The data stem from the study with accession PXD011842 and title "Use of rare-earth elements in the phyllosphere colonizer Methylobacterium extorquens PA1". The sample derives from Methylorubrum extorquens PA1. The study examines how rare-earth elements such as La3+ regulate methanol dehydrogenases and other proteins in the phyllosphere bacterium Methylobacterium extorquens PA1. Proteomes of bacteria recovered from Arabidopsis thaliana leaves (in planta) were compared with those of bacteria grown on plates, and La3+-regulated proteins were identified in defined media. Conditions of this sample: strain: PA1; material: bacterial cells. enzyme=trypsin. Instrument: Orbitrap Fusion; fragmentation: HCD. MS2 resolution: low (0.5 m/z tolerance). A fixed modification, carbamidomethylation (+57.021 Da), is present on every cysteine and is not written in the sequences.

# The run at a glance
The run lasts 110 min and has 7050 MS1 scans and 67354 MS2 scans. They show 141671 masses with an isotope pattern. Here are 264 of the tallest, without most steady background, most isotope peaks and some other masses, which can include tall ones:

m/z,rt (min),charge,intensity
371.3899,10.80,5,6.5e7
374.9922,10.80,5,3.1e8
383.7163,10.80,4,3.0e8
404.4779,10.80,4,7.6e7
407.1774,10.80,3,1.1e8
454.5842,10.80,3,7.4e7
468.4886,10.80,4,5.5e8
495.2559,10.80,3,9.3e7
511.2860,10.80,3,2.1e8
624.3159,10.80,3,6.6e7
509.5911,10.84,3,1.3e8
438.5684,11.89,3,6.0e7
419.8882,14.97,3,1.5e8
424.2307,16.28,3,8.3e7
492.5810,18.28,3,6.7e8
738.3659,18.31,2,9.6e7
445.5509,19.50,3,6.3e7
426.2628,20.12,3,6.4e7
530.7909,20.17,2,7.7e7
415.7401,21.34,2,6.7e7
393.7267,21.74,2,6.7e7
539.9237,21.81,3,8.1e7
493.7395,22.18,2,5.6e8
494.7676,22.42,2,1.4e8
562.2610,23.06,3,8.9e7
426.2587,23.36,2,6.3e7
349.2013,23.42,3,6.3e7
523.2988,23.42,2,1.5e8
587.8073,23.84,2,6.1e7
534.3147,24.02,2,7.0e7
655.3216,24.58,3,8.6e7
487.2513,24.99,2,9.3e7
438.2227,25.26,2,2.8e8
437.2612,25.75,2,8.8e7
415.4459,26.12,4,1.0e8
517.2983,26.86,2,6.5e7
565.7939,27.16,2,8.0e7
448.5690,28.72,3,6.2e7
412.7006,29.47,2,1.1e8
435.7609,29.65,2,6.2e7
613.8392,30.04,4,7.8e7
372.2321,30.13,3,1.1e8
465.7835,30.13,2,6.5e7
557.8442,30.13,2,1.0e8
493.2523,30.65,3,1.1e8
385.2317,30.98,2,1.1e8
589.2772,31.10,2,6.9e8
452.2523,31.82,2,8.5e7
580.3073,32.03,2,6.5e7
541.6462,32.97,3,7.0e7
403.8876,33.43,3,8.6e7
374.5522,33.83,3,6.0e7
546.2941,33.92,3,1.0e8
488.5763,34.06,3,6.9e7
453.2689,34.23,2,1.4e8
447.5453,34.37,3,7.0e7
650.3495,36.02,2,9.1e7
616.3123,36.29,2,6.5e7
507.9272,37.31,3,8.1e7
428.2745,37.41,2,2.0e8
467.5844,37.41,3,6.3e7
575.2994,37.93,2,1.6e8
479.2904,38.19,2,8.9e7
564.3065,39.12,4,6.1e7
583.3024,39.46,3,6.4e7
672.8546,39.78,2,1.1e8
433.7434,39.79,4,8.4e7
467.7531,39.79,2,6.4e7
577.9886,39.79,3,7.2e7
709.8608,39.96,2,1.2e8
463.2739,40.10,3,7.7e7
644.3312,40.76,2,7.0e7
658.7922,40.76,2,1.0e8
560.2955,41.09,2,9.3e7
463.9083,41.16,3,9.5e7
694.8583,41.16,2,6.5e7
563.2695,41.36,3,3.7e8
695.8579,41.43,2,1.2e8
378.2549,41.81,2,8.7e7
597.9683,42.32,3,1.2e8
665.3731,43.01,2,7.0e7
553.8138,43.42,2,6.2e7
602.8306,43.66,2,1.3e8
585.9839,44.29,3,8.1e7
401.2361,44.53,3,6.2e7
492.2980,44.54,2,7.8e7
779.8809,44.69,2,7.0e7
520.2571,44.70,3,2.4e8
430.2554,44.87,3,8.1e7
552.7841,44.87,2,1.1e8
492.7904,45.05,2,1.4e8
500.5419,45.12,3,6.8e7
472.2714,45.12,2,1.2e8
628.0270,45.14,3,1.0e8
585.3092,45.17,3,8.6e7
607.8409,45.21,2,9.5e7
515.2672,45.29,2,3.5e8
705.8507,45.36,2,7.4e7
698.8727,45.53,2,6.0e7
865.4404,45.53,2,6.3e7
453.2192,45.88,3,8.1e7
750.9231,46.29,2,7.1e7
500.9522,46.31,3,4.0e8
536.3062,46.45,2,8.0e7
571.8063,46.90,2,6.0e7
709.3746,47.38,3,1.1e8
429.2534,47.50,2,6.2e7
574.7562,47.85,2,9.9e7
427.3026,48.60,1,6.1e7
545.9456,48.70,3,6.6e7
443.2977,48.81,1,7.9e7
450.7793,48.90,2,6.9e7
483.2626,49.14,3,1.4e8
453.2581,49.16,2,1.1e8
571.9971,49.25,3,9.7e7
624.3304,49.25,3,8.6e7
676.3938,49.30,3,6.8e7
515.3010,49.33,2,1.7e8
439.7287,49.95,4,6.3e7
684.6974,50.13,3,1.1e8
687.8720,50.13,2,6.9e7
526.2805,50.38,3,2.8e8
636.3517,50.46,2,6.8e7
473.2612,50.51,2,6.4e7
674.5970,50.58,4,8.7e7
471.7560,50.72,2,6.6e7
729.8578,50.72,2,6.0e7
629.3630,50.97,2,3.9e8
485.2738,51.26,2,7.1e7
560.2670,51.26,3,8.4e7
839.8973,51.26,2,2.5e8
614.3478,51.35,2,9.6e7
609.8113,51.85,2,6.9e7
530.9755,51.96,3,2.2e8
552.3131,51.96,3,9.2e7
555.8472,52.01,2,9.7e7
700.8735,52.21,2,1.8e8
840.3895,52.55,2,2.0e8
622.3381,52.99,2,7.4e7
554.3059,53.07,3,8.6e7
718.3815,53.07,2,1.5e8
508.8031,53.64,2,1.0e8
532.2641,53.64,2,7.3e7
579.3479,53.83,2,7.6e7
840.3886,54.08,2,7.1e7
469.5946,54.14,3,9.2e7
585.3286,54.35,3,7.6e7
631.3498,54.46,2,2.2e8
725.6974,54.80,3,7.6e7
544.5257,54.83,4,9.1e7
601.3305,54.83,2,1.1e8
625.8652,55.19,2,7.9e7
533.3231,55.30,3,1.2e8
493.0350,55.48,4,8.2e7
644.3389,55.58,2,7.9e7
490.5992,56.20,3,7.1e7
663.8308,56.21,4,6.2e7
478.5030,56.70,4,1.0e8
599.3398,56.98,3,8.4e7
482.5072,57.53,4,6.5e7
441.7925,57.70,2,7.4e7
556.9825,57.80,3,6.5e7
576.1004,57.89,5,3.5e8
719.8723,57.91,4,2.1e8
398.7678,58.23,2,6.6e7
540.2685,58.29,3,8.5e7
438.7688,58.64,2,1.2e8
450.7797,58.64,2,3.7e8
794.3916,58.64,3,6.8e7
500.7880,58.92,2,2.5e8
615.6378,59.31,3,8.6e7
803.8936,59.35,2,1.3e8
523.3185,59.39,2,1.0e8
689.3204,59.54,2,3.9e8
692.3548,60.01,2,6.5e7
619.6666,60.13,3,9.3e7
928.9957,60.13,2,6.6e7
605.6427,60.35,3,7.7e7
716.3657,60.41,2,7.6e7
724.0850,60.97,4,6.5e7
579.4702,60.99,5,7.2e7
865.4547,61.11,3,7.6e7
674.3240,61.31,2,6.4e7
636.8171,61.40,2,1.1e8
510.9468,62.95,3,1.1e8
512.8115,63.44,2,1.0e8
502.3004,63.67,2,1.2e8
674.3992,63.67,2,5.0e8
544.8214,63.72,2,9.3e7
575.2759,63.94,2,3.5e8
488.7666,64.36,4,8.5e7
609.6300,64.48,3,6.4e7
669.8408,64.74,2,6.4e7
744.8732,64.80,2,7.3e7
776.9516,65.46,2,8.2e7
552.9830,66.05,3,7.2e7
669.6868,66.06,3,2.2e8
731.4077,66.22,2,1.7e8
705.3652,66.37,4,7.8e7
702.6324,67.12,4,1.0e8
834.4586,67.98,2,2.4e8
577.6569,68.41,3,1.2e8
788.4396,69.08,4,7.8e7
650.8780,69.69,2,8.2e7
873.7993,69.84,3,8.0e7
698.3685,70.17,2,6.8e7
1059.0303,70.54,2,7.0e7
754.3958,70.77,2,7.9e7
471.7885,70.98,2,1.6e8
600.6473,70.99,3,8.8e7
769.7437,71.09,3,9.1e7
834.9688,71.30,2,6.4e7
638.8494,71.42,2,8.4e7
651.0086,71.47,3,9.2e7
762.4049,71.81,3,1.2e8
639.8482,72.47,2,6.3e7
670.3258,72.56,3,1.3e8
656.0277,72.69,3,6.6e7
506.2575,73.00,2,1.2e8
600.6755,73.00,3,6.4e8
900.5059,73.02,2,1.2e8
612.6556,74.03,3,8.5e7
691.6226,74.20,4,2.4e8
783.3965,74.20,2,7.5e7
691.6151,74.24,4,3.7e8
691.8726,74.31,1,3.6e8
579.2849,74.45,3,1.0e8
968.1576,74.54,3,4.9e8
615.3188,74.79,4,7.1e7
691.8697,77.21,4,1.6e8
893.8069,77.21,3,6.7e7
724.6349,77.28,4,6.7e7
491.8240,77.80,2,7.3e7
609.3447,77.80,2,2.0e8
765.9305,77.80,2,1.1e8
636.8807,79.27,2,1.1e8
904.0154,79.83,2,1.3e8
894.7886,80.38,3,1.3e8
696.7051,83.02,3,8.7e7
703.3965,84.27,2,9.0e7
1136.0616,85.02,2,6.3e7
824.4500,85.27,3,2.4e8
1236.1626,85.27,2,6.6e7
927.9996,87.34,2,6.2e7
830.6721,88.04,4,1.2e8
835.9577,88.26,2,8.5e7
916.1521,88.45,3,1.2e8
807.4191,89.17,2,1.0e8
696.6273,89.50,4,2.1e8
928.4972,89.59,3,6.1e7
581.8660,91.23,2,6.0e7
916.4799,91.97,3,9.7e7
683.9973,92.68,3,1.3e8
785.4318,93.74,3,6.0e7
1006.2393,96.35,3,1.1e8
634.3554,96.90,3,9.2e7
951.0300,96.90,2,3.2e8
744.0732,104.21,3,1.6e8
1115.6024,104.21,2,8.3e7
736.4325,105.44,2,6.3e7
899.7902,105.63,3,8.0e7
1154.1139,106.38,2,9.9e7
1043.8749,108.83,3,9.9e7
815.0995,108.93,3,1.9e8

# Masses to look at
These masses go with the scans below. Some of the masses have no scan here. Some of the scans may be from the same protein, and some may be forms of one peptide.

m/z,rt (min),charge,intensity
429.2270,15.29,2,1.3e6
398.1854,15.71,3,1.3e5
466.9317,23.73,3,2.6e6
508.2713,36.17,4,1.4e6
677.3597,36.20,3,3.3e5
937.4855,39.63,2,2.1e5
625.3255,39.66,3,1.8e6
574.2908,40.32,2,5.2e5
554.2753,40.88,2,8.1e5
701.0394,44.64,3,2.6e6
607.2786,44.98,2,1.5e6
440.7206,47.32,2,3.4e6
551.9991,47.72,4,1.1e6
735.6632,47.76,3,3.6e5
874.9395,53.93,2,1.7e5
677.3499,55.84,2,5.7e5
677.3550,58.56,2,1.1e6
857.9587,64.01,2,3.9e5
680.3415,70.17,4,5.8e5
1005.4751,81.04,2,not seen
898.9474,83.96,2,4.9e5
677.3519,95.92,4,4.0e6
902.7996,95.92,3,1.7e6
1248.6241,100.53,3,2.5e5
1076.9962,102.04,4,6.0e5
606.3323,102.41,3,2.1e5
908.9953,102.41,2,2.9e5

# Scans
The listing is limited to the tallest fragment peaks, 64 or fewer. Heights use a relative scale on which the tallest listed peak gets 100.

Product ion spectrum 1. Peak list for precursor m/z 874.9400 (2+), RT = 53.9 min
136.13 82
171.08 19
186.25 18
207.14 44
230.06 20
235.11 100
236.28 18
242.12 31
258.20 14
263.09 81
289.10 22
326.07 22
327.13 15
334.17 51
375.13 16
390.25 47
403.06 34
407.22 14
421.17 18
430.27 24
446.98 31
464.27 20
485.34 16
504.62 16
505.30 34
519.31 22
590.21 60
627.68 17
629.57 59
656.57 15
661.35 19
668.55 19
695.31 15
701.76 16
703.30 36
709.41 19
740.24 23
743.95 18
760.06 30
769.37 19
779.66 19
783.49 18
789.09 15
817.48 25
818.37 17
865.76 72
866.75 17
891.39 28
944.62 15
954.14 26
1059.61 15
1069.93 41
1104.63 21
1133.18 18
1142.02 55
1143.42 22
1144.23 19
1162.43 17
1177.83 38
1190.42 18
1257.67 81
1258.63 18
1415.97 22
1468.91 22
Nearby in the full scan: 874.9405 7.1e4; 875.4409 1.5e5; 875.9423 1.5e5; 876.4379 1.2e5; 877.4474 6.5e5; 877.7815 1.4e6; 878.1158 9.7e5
Best candidate: YVAASPTDQLLAENEK (high)
Interpreted peaks:
390.25  y3
519.31  y4
590.21  y5
703.30  y6
944.62  y8
1059.61  y9
1257.67  y11
629.57  y11++
743.95  y14++
263.09  b2
334.17  b3
258.20  y2-H2O
235.11  a2
464.27  a5
865.76  parent-H2O++
1258.63  y11 iso1

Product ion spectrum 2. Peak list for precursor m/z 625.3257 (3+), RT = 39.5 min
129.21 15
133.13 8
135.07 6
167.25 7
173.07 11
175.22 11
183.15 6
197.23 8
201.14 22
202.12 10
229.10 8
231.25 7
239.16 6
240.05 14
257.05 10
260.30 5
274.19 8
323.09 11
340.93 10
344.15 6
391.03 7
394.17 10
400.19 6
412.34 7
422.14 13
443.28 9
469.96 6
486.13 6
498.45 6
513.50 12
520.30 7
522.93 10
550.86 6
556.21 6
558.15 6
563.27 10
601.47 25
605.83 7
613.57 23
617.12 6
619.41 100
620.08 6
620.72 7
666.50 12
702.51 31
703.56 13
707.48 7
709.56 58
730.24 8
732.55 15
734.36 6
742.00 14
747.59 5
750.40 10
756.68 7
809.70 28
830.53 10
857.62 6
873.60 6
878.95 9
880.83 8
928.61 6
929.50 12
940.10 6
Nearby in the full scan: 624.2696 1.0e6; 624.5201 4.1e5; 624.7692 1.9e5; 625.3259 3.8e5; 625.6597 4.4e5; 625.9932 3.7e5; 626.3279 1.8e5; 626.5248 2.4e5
Best candidate: QQTVSEATAQKIDAEVR (high)
Interpreted peaks:
175.22  y1
274.19  y2
702.51  y6
830.53  y7
601.47  y11++
709.56  y13++
809.70  y15++
873.60  y16++
257.05  b2
522.93  b10++
239.16  b2-H2O
619.41  parent-H2O+++
703.56  y6 iso1

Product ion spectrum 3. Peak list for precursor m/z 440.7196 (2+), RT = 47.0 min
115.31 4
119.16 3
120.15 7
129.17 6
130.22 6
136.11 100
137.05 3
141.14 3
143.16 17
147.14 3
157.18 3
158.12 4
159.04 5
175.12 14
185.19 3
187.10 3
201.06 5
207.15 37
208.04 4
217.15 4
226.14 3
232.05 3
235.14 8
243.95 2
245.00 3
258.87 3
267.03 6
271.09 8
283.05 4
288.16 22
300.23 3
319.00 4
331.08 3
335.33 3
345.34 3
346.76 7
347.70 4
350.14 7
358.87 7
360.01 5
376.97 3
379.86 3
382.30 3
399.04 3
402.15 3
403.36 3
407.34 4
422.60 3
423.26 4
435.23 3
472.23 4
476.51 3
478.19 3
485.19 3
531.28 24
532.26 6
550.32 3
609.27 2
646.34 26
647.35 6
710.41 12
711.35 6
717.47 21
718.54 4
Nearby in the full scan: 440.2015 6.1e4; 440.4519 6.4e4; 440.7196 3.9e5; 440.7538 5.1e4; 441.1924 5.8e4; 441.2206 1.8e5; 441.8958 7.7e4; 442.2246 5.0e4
Best candidate: YADGWLR (high)
Interpreted peaks:
175.12  y1
288.16  y2
531.28  y4
646.34  y5
717.47  y6
235.14  b2
350.14  b3
158.12  y1-NH3
217.15  b2-H2O
207.15  a2
159.04  W immonium
532.26  y4 iso1
647.35  y5 iso1
718.54  y6 iso1

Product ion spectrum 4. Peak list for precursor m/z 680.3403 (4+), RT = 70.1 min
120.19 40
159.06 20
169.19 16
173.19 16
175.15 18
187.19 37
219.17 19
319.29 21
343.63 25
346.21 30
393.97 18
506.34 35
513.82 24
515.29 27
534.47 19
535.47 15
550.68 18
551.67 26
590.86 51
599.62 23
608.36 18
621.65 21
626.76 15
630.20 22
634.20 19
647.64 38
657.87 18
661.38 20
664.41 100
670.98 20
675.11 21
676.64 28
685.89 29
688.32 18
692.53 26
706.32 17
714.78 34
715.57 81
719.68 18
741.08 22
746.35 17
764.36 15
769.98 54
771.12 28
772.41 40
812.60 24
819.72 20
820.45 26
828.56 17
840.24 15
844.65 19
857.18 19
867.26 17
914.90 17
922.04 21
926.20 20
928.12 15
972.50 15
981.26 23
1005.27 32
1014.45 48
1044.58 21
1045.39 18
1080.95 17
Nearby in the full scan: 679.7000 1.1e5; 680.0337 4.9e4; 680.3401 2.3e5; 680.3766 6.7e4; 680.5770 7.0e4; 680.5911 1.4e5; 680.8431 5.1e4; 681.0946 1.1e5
Best candidate: GEPSAHLPPSAFVTFLQNHDQVGNR (high)
Interpreted peaks:
175.15  y1
346.21  y3
688.32  y6
534.47  y9++
590.86  y10++
714.78  y12++
764.36  y13++
1014.45  y18++
187.19  b2
692.53  b7
1044.58  b11
769.98  b15++
1005.27  y18-H2O++
169.19  b2-H2O
664.41  y11++ or a7
120.19  F immonium

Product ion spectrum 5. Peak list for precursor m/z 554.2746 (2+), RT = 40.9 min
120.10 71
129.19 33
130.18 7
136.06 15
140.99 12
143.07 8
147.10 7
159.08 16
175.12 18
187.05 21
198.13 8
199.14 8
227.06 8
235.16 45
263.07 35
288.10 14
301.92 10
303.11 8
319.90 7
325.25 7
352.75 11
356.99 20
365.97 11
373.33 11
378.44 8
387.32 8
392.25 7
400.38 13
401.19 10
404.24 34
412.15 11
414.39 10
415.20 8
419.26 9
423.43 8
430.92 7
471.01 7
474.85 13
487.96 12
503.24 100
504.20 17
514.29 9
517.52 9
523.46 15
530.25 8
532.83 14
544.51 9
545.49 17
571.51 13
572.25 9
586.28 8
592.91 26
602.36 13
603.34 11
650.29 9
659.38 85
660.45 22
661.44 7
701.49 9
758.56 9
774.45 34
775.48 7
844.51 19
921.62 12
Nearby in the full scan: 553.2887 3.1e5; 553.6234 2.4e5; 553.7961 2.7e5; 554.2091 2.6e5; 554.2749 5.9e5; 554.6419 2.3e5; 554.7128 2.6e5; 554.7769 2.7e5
Best candidate: ADFDGVVTQR (high)
Interpreted peaks:
175.12  y1
404.24  y3
503.24  y4
602.36  y5
301.92  y5++
659.38  y6
774.45  y7
921.62  y8
187.05  b2
159.08  a2
545.49  parent-H2O++
120.10  F immonium
504.20  y4 iso1
660.45  y6 iso1
775.48  y7 iso1

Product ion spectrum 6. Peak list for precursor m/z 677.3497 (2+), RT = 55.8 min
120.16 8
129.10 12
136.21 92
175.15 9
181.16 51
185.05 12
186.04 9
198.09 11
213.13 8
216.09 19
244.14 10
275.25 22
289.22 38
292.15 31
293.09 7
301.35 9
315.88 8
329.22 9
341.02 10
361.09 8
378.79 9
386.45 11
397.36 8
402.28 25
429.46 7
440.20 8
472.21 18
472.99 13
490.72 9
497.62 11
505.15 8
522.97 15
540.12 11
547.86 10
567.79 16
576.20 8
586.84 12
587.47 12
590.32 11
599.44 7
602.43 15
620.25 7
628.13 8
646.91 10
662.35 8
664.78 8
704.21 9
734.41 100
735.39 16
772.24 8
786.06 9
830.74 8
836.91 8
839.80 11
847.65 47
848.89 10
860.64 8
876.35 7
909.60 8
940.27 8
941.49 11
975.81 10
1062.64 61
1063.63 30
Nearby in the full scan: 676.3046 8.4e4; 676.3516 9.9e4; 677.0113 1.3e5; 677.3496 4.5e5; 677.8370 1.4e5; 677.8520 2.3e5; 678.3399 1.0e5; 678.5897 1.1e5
Best candidate: YQSQLGFQIGGR (high)
Interpreted peaks:
175.15  y1
289.22  y3
402.28  y4
734.41  y7
847.65  y8
1062.64  y10
292.15  b2
620.25  b5
361.09  b3-H2O
602.43  b5-H2O
120.16  F immonium
735.39  y7 iso1
1063.63  y10 iso1

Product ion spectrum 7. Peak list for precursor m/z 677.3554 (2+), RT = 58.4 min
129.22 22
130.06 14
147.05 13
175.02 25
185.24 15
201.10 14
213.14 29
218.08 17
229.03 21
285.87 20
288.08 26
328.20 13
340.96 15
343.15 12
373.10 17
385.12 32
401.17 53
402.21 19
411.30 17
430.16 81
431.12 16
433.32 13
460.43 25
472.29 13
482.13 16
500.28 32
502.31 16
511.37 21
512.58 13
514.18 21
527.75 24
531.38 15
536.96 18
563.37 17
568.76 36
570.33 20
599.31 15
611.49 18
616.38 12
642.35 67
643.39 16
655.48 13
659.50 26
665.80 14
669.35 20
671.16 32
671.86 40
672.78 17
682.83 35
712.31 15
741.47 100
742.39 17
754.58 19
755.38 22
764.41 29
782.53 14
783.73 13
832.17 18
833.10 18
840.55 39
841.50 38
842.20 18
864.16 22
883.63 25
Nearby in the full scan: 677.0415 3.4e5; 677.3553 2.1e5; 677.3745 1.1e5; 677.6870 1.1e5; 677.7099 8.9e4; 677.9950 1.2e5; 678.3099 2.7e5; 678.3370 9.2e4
Best candidate: IDGDLVVPDPASR (high)
Interpreted peaks:
175.02  y1
430.16  y4
642.35  y6
741.47  y7
840.55  y8
563.37  y11++
229.03  b2
401.17  b4
514.18  b5
712.31  b7
201.10  a2
373.10  a4
402.21  b4 iso1
431.12  y4 iso1
643.39  y6 iso1
742.39  y7 iso1

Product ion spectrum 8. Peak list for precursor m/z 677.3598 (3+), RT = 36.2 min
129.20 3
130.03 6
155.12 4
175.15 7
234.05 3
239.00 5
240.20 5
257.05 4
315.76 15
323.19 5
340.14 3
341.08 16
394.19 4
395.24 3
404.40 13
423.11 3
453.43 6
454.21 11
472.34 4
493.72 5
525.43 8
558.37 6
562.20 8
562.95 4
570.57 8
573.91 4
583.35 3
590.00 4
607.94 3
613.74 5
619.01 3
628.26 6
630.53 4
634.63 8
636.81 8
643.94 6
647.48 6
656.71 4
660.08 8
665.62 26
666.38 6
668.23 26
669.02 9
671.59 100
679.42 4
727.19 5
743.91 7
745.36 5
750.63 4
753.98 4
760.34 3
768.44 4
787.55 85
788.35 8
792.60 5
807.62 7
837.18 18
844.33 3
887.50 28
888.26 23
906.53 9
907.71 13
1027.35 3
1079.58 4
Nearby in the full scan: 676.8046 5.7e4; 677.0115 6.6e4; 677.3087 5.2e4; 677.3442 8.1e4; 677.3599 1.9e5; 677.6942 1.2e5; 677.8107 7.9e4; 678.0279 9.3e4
Against scan 2, the neutral mass is about 156.10 Da heavier. Recurring here: that scan's b2 and y1. Moved by the same mass, divided by the ion's charge: scan 2's y11++ to 679.42 (y12++ here), y13++ to 787.55 (y14++ here), y15++ to 887.50 (y16++ here).
Best candidate: QQTVSEATAQKIDAEVRR (high)
Interpreted peaks:
175.15  y1
630.53  y5
315.76  y5++
745.36  y6
679.42  y12++
743.91  y13++
787.55  y14++
525.43  y14+++
837.18  y15++
887.50  y16++
257.05  b2
340.14  b3-H2O
341.08  b3-NH3
671.59  parent-H2O+++

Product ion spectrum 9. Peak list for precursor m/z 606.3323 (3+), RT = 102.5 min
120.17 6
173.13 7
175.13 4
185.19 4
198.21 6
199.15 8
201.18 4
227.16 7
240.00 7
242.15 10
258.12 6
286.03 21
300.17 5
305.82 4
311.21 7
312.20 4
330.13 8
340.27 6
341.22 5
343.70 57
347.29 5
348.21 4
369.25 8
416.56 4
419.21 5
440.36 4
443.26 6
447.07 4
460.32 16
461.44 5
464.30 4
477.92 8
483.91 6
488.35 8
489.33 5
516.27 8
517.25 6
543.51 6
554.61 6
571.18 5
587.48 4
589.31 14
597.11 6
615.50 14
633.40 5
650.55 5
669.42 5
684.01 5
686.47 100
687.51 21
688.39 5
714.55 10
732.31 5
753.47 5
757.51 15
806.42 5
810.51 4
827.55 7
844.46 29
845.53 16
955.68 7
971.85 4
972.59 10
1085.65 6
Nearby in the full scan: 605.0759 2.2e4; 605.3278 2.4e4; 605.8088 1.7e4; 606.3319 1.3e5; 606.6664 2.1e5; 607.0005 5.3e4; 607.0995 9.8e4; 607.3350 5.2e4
Best candidate: DGLFTVVLQSAPEITAR (high)
Interpreted peaks:
175.13  y1
347.29  y3
460.32  y4
589.31  y5
686.47  y6
343.70  y6++
757.51  y7
844.46  y8
972.59  y9
1085.65  y10
543.51  y10++
173.13  b2
633.40  b6
669.42  y6-NH3
516.27  b5-H2O
714.55  b7-H2O
258.12  a3
120.17  F immonium
461.44  y4 iso1
687.51  y6 iso1

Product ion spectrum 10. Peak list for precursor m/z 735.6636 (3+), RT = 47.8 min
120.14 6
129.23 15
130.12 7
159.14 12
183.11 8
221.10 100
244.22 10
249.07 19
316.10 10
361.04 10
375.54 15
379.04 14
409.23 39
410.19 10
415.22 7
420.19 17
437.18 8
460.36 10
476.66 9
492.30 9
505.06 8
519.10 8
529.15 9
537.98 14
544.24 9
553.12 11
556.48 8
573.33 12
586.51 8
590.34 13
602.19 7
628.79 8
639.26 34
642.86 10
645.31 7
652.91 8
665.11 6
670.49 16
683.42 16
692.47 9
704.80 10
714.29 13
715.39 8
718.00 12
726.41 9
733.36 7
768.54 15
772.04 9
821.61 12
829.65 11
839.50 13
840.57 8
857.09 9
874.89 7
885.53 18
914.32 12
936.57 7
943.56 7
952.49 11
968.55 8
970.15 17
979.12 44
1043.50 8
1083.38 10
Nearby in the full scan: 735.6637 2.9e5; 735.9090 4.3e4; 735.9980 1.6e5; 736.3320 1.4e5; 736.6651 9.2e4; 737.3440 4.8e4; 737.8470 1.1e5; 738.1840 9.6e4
Best candidate: TFEDSKIDWDEAETEPHR (high)
Interpreted peaks:
409.23  y3
639.26  y5
768.54  y6
839.50  y7
420.19  y7++
968.55  y8
1083.38  y9
857.09  y14++
914.32  y15++
979.12  y16++
249.07  b2
936.57  b8
1043.50  y17-H2O++
221.10  a2
120.14  F immonium
159.14  W immonium
410.19  y3 iso1
840.57  y7 iso1

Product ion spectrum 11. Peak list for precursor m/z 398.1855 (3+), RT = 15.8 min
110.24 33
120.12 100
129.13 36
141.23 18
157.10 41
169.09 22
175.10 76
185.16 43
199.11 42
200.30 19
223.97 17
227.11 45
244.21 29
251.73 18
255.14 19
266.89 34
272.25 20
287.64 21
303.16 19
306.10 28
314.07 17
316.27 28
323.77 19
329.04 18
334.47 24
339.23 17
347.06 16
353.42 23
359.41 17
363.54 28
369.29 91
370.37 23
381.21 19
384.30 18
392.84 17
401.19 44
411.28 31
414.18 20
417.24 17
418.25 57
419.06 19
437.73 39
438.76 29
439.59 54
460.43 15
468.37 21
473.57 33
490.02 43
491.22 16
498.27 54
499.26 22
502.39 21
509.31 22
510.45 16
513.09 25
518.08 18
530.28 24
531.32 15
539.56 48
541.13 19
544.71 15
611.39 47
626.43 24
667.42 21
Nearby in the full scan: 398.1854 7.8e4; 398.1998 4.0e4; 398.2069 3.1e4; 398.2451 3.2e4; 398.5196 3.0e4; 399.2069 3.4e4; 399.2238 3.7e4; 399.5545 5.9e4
Best candidate: MPEPAHEPER (high)
Interpreted peaks:
175.10  y1
401.19  y3
530.28  y4
667.42  y5
334.47  y5++
418.25  y7++
157.10  y1-H2O
110.24  H immonium

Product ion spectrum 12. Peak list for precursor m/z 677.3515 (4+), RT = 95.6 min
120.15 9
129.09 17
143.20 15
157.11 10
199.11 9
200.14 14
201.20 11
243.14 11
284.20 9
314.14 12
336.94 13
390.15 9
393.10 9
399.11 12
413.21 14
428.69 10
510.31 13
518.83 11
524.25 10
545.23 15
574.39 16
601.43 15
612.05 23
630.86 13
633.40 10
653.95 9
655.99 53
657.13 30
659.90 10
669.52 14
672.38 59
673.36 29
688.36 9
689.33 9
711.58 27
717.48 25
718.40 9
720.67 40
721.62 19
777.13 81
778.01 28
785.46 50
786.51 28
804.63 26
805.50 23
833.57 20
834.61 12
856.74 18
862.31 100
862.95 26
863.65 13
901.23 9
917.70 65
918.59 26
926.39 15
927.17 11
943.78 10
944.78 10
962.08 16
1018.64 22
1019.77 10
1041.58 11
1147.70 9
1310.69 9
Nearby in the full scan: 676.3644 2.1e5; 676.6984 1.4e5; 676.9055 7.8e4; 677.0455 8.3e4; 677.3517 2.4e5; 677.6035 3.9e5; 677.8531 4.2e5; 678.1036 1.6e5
Best candidate: KDDLEALAQGLLEYETLSGDEIRK (high)
Interpreted peaks:
717.48  y6
804.63  y7
917.70  y8
1018.64  y9
1147.70  y10
574.39  y10++
1310.69  y11
655.99  y11++
720.67  y12++
777.13  y13++
833.57  y14++
862.31  y15++
926.39  y16++
601.43  b5
672.38  b6
336.94  b6++
785.46  b7
1041.58  b10
711.58  y12-H2O++
673.36  b6 iso1
718.40  y6 iso1
918.59  y8 iso1
1019.77  y9 iso1

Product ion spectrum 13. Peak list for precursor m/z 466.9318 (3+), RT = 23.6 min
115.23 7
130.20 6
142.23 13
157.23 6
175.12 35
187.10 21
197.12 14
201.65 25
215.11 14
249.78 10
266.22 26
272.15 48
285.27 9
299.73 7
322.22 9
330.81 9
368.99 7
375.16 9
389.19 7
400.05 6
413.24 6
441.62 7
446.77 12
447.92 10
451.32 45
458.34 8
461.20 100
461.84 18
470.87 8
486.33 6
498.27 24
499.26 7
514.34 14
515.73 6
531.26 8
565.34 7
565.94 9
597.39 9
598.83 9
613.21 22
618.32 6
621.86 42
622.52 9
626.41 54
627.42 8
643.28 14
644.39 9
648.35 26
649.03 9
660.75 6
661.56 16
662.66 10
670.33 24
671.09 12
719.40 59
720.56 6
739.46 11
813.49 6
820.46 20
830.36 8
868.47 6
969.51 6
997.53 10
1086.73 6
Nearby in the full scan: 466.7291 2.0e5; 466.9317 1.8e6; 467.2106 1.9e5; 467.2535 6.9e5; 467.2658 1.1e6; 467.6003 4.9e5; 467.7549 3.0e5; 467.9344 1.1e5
Best candidate: RLVEAGLEEARR (high)
Interpreted peaks:
175.12  y1
201.65  y3++
531.26  y4
266.22  y4++
330.81  y5++
830.36  y7
451.32  y8++
515.73  y9++
565.34  y10++
621.86  y11++
498.27  b4
249.78  b4++
285.27  b5++
626.41  b6
739.46  b7
868.47  b8
997.53  b9
514.34  y4-NH3
643.28  y5-NH3
813.49  y7-NH3
461.20  parent-H2O+++
627.42  b6 iso1

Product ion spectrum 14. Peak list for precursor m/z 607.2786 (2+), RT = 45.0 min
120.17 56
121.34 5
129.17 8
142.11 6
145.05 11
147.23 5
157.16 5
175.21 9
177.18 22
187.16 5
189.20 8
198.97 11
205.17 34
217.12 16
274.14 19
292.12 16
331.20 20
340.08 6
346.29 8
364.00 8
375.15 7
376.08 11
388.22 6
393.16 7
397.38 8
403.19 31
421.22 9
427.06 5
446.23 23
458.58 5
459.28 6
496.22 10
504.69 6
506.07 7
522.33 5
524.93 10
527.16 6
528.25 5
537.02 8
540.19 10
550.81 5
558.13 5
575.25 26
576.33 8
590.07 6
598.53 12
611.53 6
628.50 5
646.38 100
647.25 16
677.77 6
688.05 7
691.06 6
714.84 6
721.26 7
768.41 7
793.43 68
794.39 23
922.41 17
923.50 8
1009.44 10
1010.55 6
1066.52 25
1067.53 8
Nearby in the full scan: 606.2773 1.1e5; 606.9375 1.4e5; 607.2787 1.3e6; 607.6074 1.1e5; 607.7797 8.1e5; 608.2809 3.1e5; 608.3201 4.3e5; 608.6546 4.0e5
Best candidate: FGSEFAEDGVR (high)
Interpreted peaks:
175.21  y1
331.20  y3
446.23  y4
575.25  y5
646.38  y6
793.43  y7
397.38  y7++
922.41  y8
1009.44  y9
1066.52  y10
205.17  b2
292.12  b3
421.22  b4
768.41  b7
157.16  y1-H2O
496.22  y9-H2O++
524.93  y10-H2O++
187.16  b2-H2O
403.19  b4-H2O
177.18  a2
393.16  a4
274.14  y2 or b3-H2O
598.53  parent-H2O++
576.33  y5 iso1
647.25  y6 iso1
794.39  y7 iso1
923.50  y8 iso1
1010.55  y9 iso1
1067.53  y10 iso1

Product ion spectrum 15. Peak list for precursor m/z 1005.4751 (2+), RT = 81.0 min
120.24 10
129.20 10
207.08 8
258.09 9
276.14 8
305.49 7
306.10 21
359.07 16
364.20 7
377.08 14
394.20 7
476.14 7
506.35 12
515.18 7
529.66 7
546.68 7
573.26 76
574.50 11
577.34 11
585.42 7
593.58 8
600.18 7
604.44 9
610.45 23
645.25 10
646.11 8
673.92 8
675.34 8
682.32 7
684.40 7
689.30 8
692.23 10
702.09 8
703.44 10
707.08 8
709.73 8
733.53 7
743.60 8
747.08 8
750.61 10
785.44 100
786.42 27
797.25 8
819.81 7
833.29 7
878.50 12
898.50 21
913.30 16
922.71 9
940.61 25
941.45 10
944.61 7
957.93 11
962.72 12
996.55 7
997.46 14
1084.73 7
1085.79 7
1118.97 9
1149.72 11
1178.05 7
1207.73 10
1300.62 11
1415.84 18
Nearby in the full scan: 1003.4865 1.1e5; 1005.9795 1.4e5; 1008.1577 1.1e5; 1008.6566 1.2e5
Best candidate: SFAAFADDTSVIPDPTEAR (high)
Interpreted peaks:
476.14  y4
573.26  y5
785.44  y7
898.50  y8
997.46  y9
1084.73  y10
593.58  y11++
1300.62  y12
1415.84  y13
306.10  b3
377.08  b4
359.07  b4-H2O
506.35  b5-H2O
577.34  b6-H2O
692.23  b7-H2O
207.08  a2
682.32  a7
797.25  a8
996.55  parent-H2O++
120.24  F immonium
786.42  y7 iso1

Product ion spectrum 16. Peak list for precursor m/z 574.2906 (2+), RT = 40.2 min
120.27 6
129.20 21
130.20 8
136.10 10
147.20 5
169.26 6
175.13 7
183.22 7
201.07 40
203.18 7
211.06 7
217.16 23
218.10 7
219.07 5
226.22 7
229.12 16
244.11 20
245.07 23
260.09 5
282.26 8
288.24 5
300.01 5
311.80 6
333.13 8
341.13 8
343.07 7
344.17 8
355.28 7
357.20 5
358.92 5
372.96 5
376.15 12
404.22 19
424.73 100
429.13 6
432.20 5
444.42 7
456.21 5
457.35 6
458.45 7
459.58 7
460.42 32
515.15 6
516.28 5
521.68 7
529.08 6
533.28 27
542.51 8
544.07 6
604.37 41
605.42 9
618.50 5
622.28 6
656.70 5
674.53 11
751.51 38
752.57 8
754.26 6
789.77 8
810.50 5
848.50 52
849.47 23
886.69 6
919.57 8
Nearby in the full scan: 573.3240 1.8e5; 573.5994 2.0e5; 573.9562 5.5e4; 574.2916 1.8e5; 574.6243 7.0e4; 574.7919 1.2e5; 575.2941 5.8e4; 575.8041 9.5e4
Best candidate: EVAPFAEAGTR (high)
Interpreted peaks:
175.13  y1
333.13  y3
404.22  y4
533.28  y5
604.37  y6
751.51  y7
376.15  y7++
848.50  y8
424.73  y8++
919.57  y9
460.42  y9++
229.12  b2
282.26  b3-H2O
201.07  a2
120.27  F immonium
605.42  y6 iso1
752.57  y7 iso1
849.47  y8 iso1

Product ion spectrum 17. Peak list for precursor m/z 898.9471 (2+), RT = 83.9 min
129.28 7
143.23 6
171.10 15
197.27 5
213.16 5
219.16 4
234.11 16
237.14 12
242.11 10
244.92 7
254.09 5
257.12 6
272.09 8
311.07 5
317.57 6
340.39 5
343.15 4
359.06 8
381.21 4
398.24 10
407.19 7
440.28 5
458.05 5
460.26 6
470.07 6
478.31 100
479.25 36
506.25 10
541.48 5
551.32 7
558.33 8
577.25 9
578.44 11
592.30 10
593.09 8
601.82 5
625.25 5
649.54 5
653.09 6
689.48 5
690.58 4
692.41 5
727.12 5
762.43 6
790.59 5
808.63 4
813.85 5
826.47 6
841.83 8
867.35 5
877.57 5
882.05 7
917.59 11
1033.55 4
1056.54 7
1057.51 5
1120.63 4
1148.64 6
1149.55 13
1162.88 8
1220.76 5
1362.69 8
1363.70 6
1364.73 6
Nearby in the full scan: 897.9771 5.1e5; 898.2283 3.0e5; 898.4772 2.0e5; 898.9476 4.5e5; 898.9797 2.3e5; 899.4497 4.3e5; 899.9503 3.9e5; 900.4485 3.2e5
Best candidate: VATYGADQDWLVPFSK (high)
Interpreted peaks:
234.11  y2
381.21  y3
478.31  y4
577.25  y5
1362.69  y12
813.85  y14++
171.10  b2
272.09  b3
460.26  y4-H2O
254.09  b3-H2O
143.23  a2
407.19  a4
479.25  y4 iso1
1363.70  y12 iso1

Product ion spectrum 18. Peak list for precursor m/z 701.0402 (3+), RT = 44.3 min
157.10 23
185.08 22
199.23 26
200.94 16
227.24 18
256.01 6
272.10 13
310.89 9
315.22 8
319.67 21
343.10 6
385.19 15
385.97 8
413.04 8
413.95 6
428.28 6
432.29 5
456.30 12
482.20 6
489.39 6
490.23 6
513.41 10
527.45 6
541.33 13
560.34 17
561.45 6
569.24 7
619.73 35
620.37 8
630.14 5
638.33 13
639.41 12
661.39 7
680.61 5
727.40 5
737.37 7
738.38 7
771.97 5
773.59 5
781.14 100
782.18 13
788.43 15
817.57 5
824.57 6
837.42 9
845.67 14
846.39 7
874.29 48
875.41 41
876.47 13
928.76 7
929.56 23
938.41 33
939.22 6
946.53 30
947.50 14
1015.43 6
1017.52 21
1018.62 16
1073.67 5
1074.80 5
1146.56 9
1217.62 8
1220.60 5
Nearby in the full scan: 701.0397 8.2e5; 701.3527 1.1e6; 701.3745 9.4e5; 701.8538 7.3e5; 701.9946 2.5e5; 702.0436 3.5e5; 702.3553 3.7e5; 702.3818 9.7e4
Best candidate: LLQGEPPVRDSGDVPPTPAR (high)
Interpreted peaks:
343.10  y3
737.37  y7
456.30  y13+++
845.67  y16++
874.29  y17++
938.41  y18++
227.24  b2
157.10  y1-H2O
199.23  a2
319.67  y6++ or b6++
541.33  y5 or b5
620.37  b6-H2O or y6-H2O
638.33  b6 or y6
781.14  y15++ or b15++

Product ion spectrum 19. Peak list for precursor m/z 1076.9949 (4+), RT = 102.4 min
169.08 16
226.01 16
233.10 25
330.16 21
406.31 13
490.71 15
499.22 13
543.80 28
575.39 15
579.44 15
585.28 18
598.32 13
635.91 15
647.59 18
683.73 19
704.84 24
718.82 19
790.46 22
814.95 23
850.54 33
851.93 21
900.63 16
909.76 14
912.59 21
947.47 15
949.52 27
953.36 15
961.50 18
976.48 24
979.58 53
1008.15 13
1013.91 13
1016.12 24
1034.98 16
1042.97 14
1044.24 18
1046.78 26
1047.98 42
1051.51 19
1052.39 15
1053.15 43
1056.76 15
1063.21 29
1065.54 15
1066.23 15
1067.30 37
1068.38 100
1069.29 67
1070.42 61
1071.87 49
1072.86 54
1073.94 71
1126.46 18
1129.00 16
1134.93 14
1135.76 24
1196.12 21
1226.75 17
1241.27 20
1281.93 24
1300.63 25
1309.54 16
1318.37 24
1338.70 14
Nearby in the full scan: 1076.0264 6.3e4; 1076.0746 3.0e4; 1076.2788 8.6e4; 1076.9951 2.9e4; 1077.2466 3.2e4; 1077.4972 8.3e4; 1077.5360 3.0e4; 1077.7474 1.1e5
Best candidate: no peptide assigned

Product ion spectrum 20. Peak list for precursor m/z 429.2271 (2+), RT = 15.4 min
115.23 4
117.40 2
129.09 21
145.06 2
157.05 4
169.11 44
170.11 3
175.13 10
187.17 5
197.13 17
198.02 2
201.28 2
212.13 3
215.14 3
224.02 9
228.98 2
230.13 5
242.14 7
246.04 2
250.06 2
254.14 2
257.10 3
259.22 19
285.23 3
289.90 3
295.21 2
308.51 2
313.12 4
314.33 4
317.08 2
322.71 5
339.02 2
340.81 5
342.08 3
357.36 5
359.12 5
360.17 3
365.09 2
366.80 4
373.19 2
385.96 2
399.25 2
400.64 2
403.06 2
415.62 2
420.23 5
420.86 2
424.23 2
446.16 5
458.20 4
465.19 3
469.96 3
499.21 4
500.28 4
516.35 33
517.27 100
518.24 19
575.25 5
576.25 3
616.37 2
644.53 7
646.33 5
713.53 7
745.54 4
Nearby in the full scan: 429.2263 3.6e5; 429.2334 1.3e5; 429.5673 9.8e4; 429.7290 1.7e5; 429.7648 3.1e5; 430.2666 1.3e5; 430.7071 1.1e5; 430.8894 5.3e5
Best candidate: GSPVPSTGR (high)
Interpreted peaks:
175.13  y1
517.27  y5
259.22  y5++
616.37  y6
145.06  b2
242.14  b3
215.14  y2-NH3
224.02  b3-H2O
518.24  y5 iso1

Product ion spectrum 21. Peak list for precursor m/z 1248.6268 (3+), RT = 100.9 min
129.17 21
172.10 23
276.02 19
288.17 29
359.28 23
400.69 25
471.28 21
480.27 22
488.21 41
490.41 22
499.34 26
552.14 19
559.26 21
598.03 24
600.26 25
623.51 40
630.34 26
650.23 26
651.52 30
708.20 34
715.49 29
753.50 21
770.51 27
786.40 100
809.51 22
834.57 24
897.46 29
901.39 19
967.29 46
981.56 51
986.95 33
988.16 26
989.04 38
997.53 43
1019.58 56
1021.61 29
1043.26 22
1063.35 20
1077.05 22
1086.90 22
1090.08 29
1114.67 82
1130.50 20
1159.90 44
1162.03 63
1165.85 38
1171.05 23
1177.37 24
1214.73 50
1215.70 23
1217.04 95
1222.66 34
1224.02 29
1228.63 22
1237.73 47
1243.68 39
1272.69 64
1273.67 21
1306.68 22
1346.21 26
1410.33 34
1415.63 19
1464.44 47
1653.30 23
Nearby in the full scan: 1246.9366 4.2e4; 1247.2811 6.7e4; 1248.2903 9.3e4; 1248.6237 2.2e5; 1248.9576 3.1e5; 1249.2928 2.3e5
Best candidate: unassigned

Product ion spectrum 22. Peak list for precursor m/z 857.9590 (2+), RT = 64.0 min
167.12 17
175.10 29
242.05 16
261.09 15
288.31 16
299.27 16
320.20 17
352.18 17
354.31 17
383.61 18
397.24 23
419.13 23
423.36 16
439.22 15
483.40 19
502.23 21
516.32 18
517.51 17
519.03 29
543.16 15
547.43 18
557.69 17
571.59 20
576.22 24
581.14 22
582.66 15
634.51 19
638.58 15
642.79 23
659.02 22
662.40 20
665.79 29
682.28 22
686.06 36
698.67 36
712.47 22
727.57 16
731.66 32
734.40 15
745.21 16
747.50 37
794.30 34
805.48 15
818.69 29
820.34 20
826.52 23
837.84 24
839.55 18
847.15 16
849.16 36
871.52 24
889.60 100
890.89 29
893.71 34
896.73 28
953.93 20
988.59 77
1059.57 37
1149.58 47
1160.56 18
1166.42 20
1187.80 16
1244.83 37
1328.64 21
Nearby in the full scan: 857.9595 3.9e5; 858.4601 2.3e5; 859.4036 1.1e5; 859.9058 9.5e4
Best candidate: IQGATGQAVAAIDSISGR (high)
Interpreted peaks:
175.10  y1
634.51  y6
747.50  y7
818.69  y8
889.60  y9
988.59  y10
1059.57  y11
1187.80  y12
1244.83  y13
242.05  b2
299.27  b3
727.57  b8
826.52  b9
871.52  y9-H2O
352.18  b4-H2O
849.16  parent-H2O++

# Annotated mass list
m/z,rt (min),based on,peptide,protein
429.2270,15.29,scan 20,GSPVPSTGR,ftsH
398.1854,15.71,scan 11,MPEPAHEPER,Uncharacterized protein (A0AAX3WAZ2)
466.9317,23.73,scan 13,RLVEAGLEEARR,ftsH
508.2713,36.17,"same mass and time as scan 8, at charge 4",QQTVSEATAQKIDAEVRR,ftsH
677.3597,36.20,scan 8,QQTVSEATAQKIDAEVRR,ftsH
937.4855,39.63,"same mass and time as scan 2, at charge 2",QQTVSEATAQKIDAEVR,ftsH
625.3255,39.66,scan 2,QQTVSEATAQKIDAEVR,ftsH
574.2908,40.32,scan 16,EVAPFAEAGTR,Efflux RND transporter periplasmic adaptor subunit (A0AAX3WFZ7)
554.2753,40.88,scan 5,ADFDGVVTQR,Efflux RND transporter periplasmic adaptor subunit (A0AAX3WFZ7)
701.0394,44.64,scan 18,LLQGEPPVRDSGDVPPTPAR,ftsH
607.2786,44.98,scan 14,FGSEFAEDGVR,Malto-oligosyltrehalose trehalohydrolase (A0A2N9AQW4)
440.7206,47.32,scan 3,YADGWLR,Malto-oligosyltrehalose trehalohydrolase (A0A2N9AQW4)
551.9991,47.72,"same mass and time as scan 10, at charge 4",TFEDSKIDWDEAETEPHR,Malto-oligosyltrehalose trehalohydrolase (A0A2N9AQW4)
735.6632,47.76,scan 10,TFEDSKIDWDEAETEPHR,Malto-oligosyltrehalose trehalohydrolase (A0A2N9AQW4)
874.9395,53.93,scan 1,YVAASPTDQLLAENEK,MCP four helix bundle domain-containing protein (A0AAX3WGL5)
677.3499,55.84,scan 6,YQSQLGFQIGGR,Efflux RND transporter periplasmic adaptor subunit (A0AAX3WFZ7)
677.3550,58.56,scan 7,IDGDLVVPDPASR,Malto-oligosyltrehalose trehalohydrolase (A0A2N9AQW4)
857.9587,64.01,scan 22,IQGATGQAVAAIDSISGR,MCP four helix bundle domain-containing protein (A0AAX3WGL5)
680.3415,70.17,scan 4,GEPSAHLPPSAFVTFLQNHDQVGNR,Malto-oligosyltrehalose trehalohydrolase (A0A2N9AQW4)
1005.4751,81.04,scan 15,SFAAFADDTSVIPDPTEAR,Malto-oligosyltrehalose trehalohydrolase (A0A2N9AQW4)
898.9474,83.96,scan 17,VATYGADQDWLVPFSK,2-hydroxychromene-2-carboxylate isomerase (A0AAX3WLA9)
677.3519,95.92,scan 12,KDDLEALAQGLLEYETLSGDEIRK,ftsH
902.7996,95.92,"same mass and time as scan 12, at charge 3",KDDLEALAQGLLEYETLSGDEIRK,ftsH
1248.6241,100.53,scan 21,no label,-
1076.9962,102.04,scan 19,no label,-
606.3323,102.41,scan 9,DGLFTVVLQSAPEITAR,Efflux RND transporter periplasmic adaptor subunit (A0AAX3WFZ7)
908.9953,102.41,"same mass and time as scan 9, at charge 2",DGLFTVVLQSAPEITAR,Efflux RND transporter periplasmic adaptor subunit (A0AAX3WFZ7)

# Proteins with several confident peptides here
- Scans 1 and 22: 2 peptides of MCP four helix bundle domain-containing protein (KEC54_22855, A0AAX3WGL5, Methylorubrum extorquens). These scans cover residues 69-84 and 456-473 of its 561 residues.
- Scans 2, 8, 12, 13, 18 and 20: 6 peptides of ATP-dependent zinc metalloprotease FtsH (ftsH, A0A1S1P8X0, Methylorubrum extorquens). These scans cover residues 538-566 and 572-624 of its 642 residues.
- Scans 3, 4, 7, 10, 14 and 15: 6 peptides of Malto-oligosyltrehalose trehalohydrolase (TK0001_3087, A0A2N9AQW4, Methylorubrum extorquens). These scans cover residues 9-19, 66-78, 377-401, 470-506 and 550-556 of its 601 residues.
- Scans 5, 6, 9 and 16: 4 peptides of Efflux RND transporter periplasmic adaptor subunit (KEC54_24265, A0AAX3WFZ7, Methylorubrum extorquens). These scans cover residues 59-70, 173-182, 222-238 and 243-253 of its 383 residues.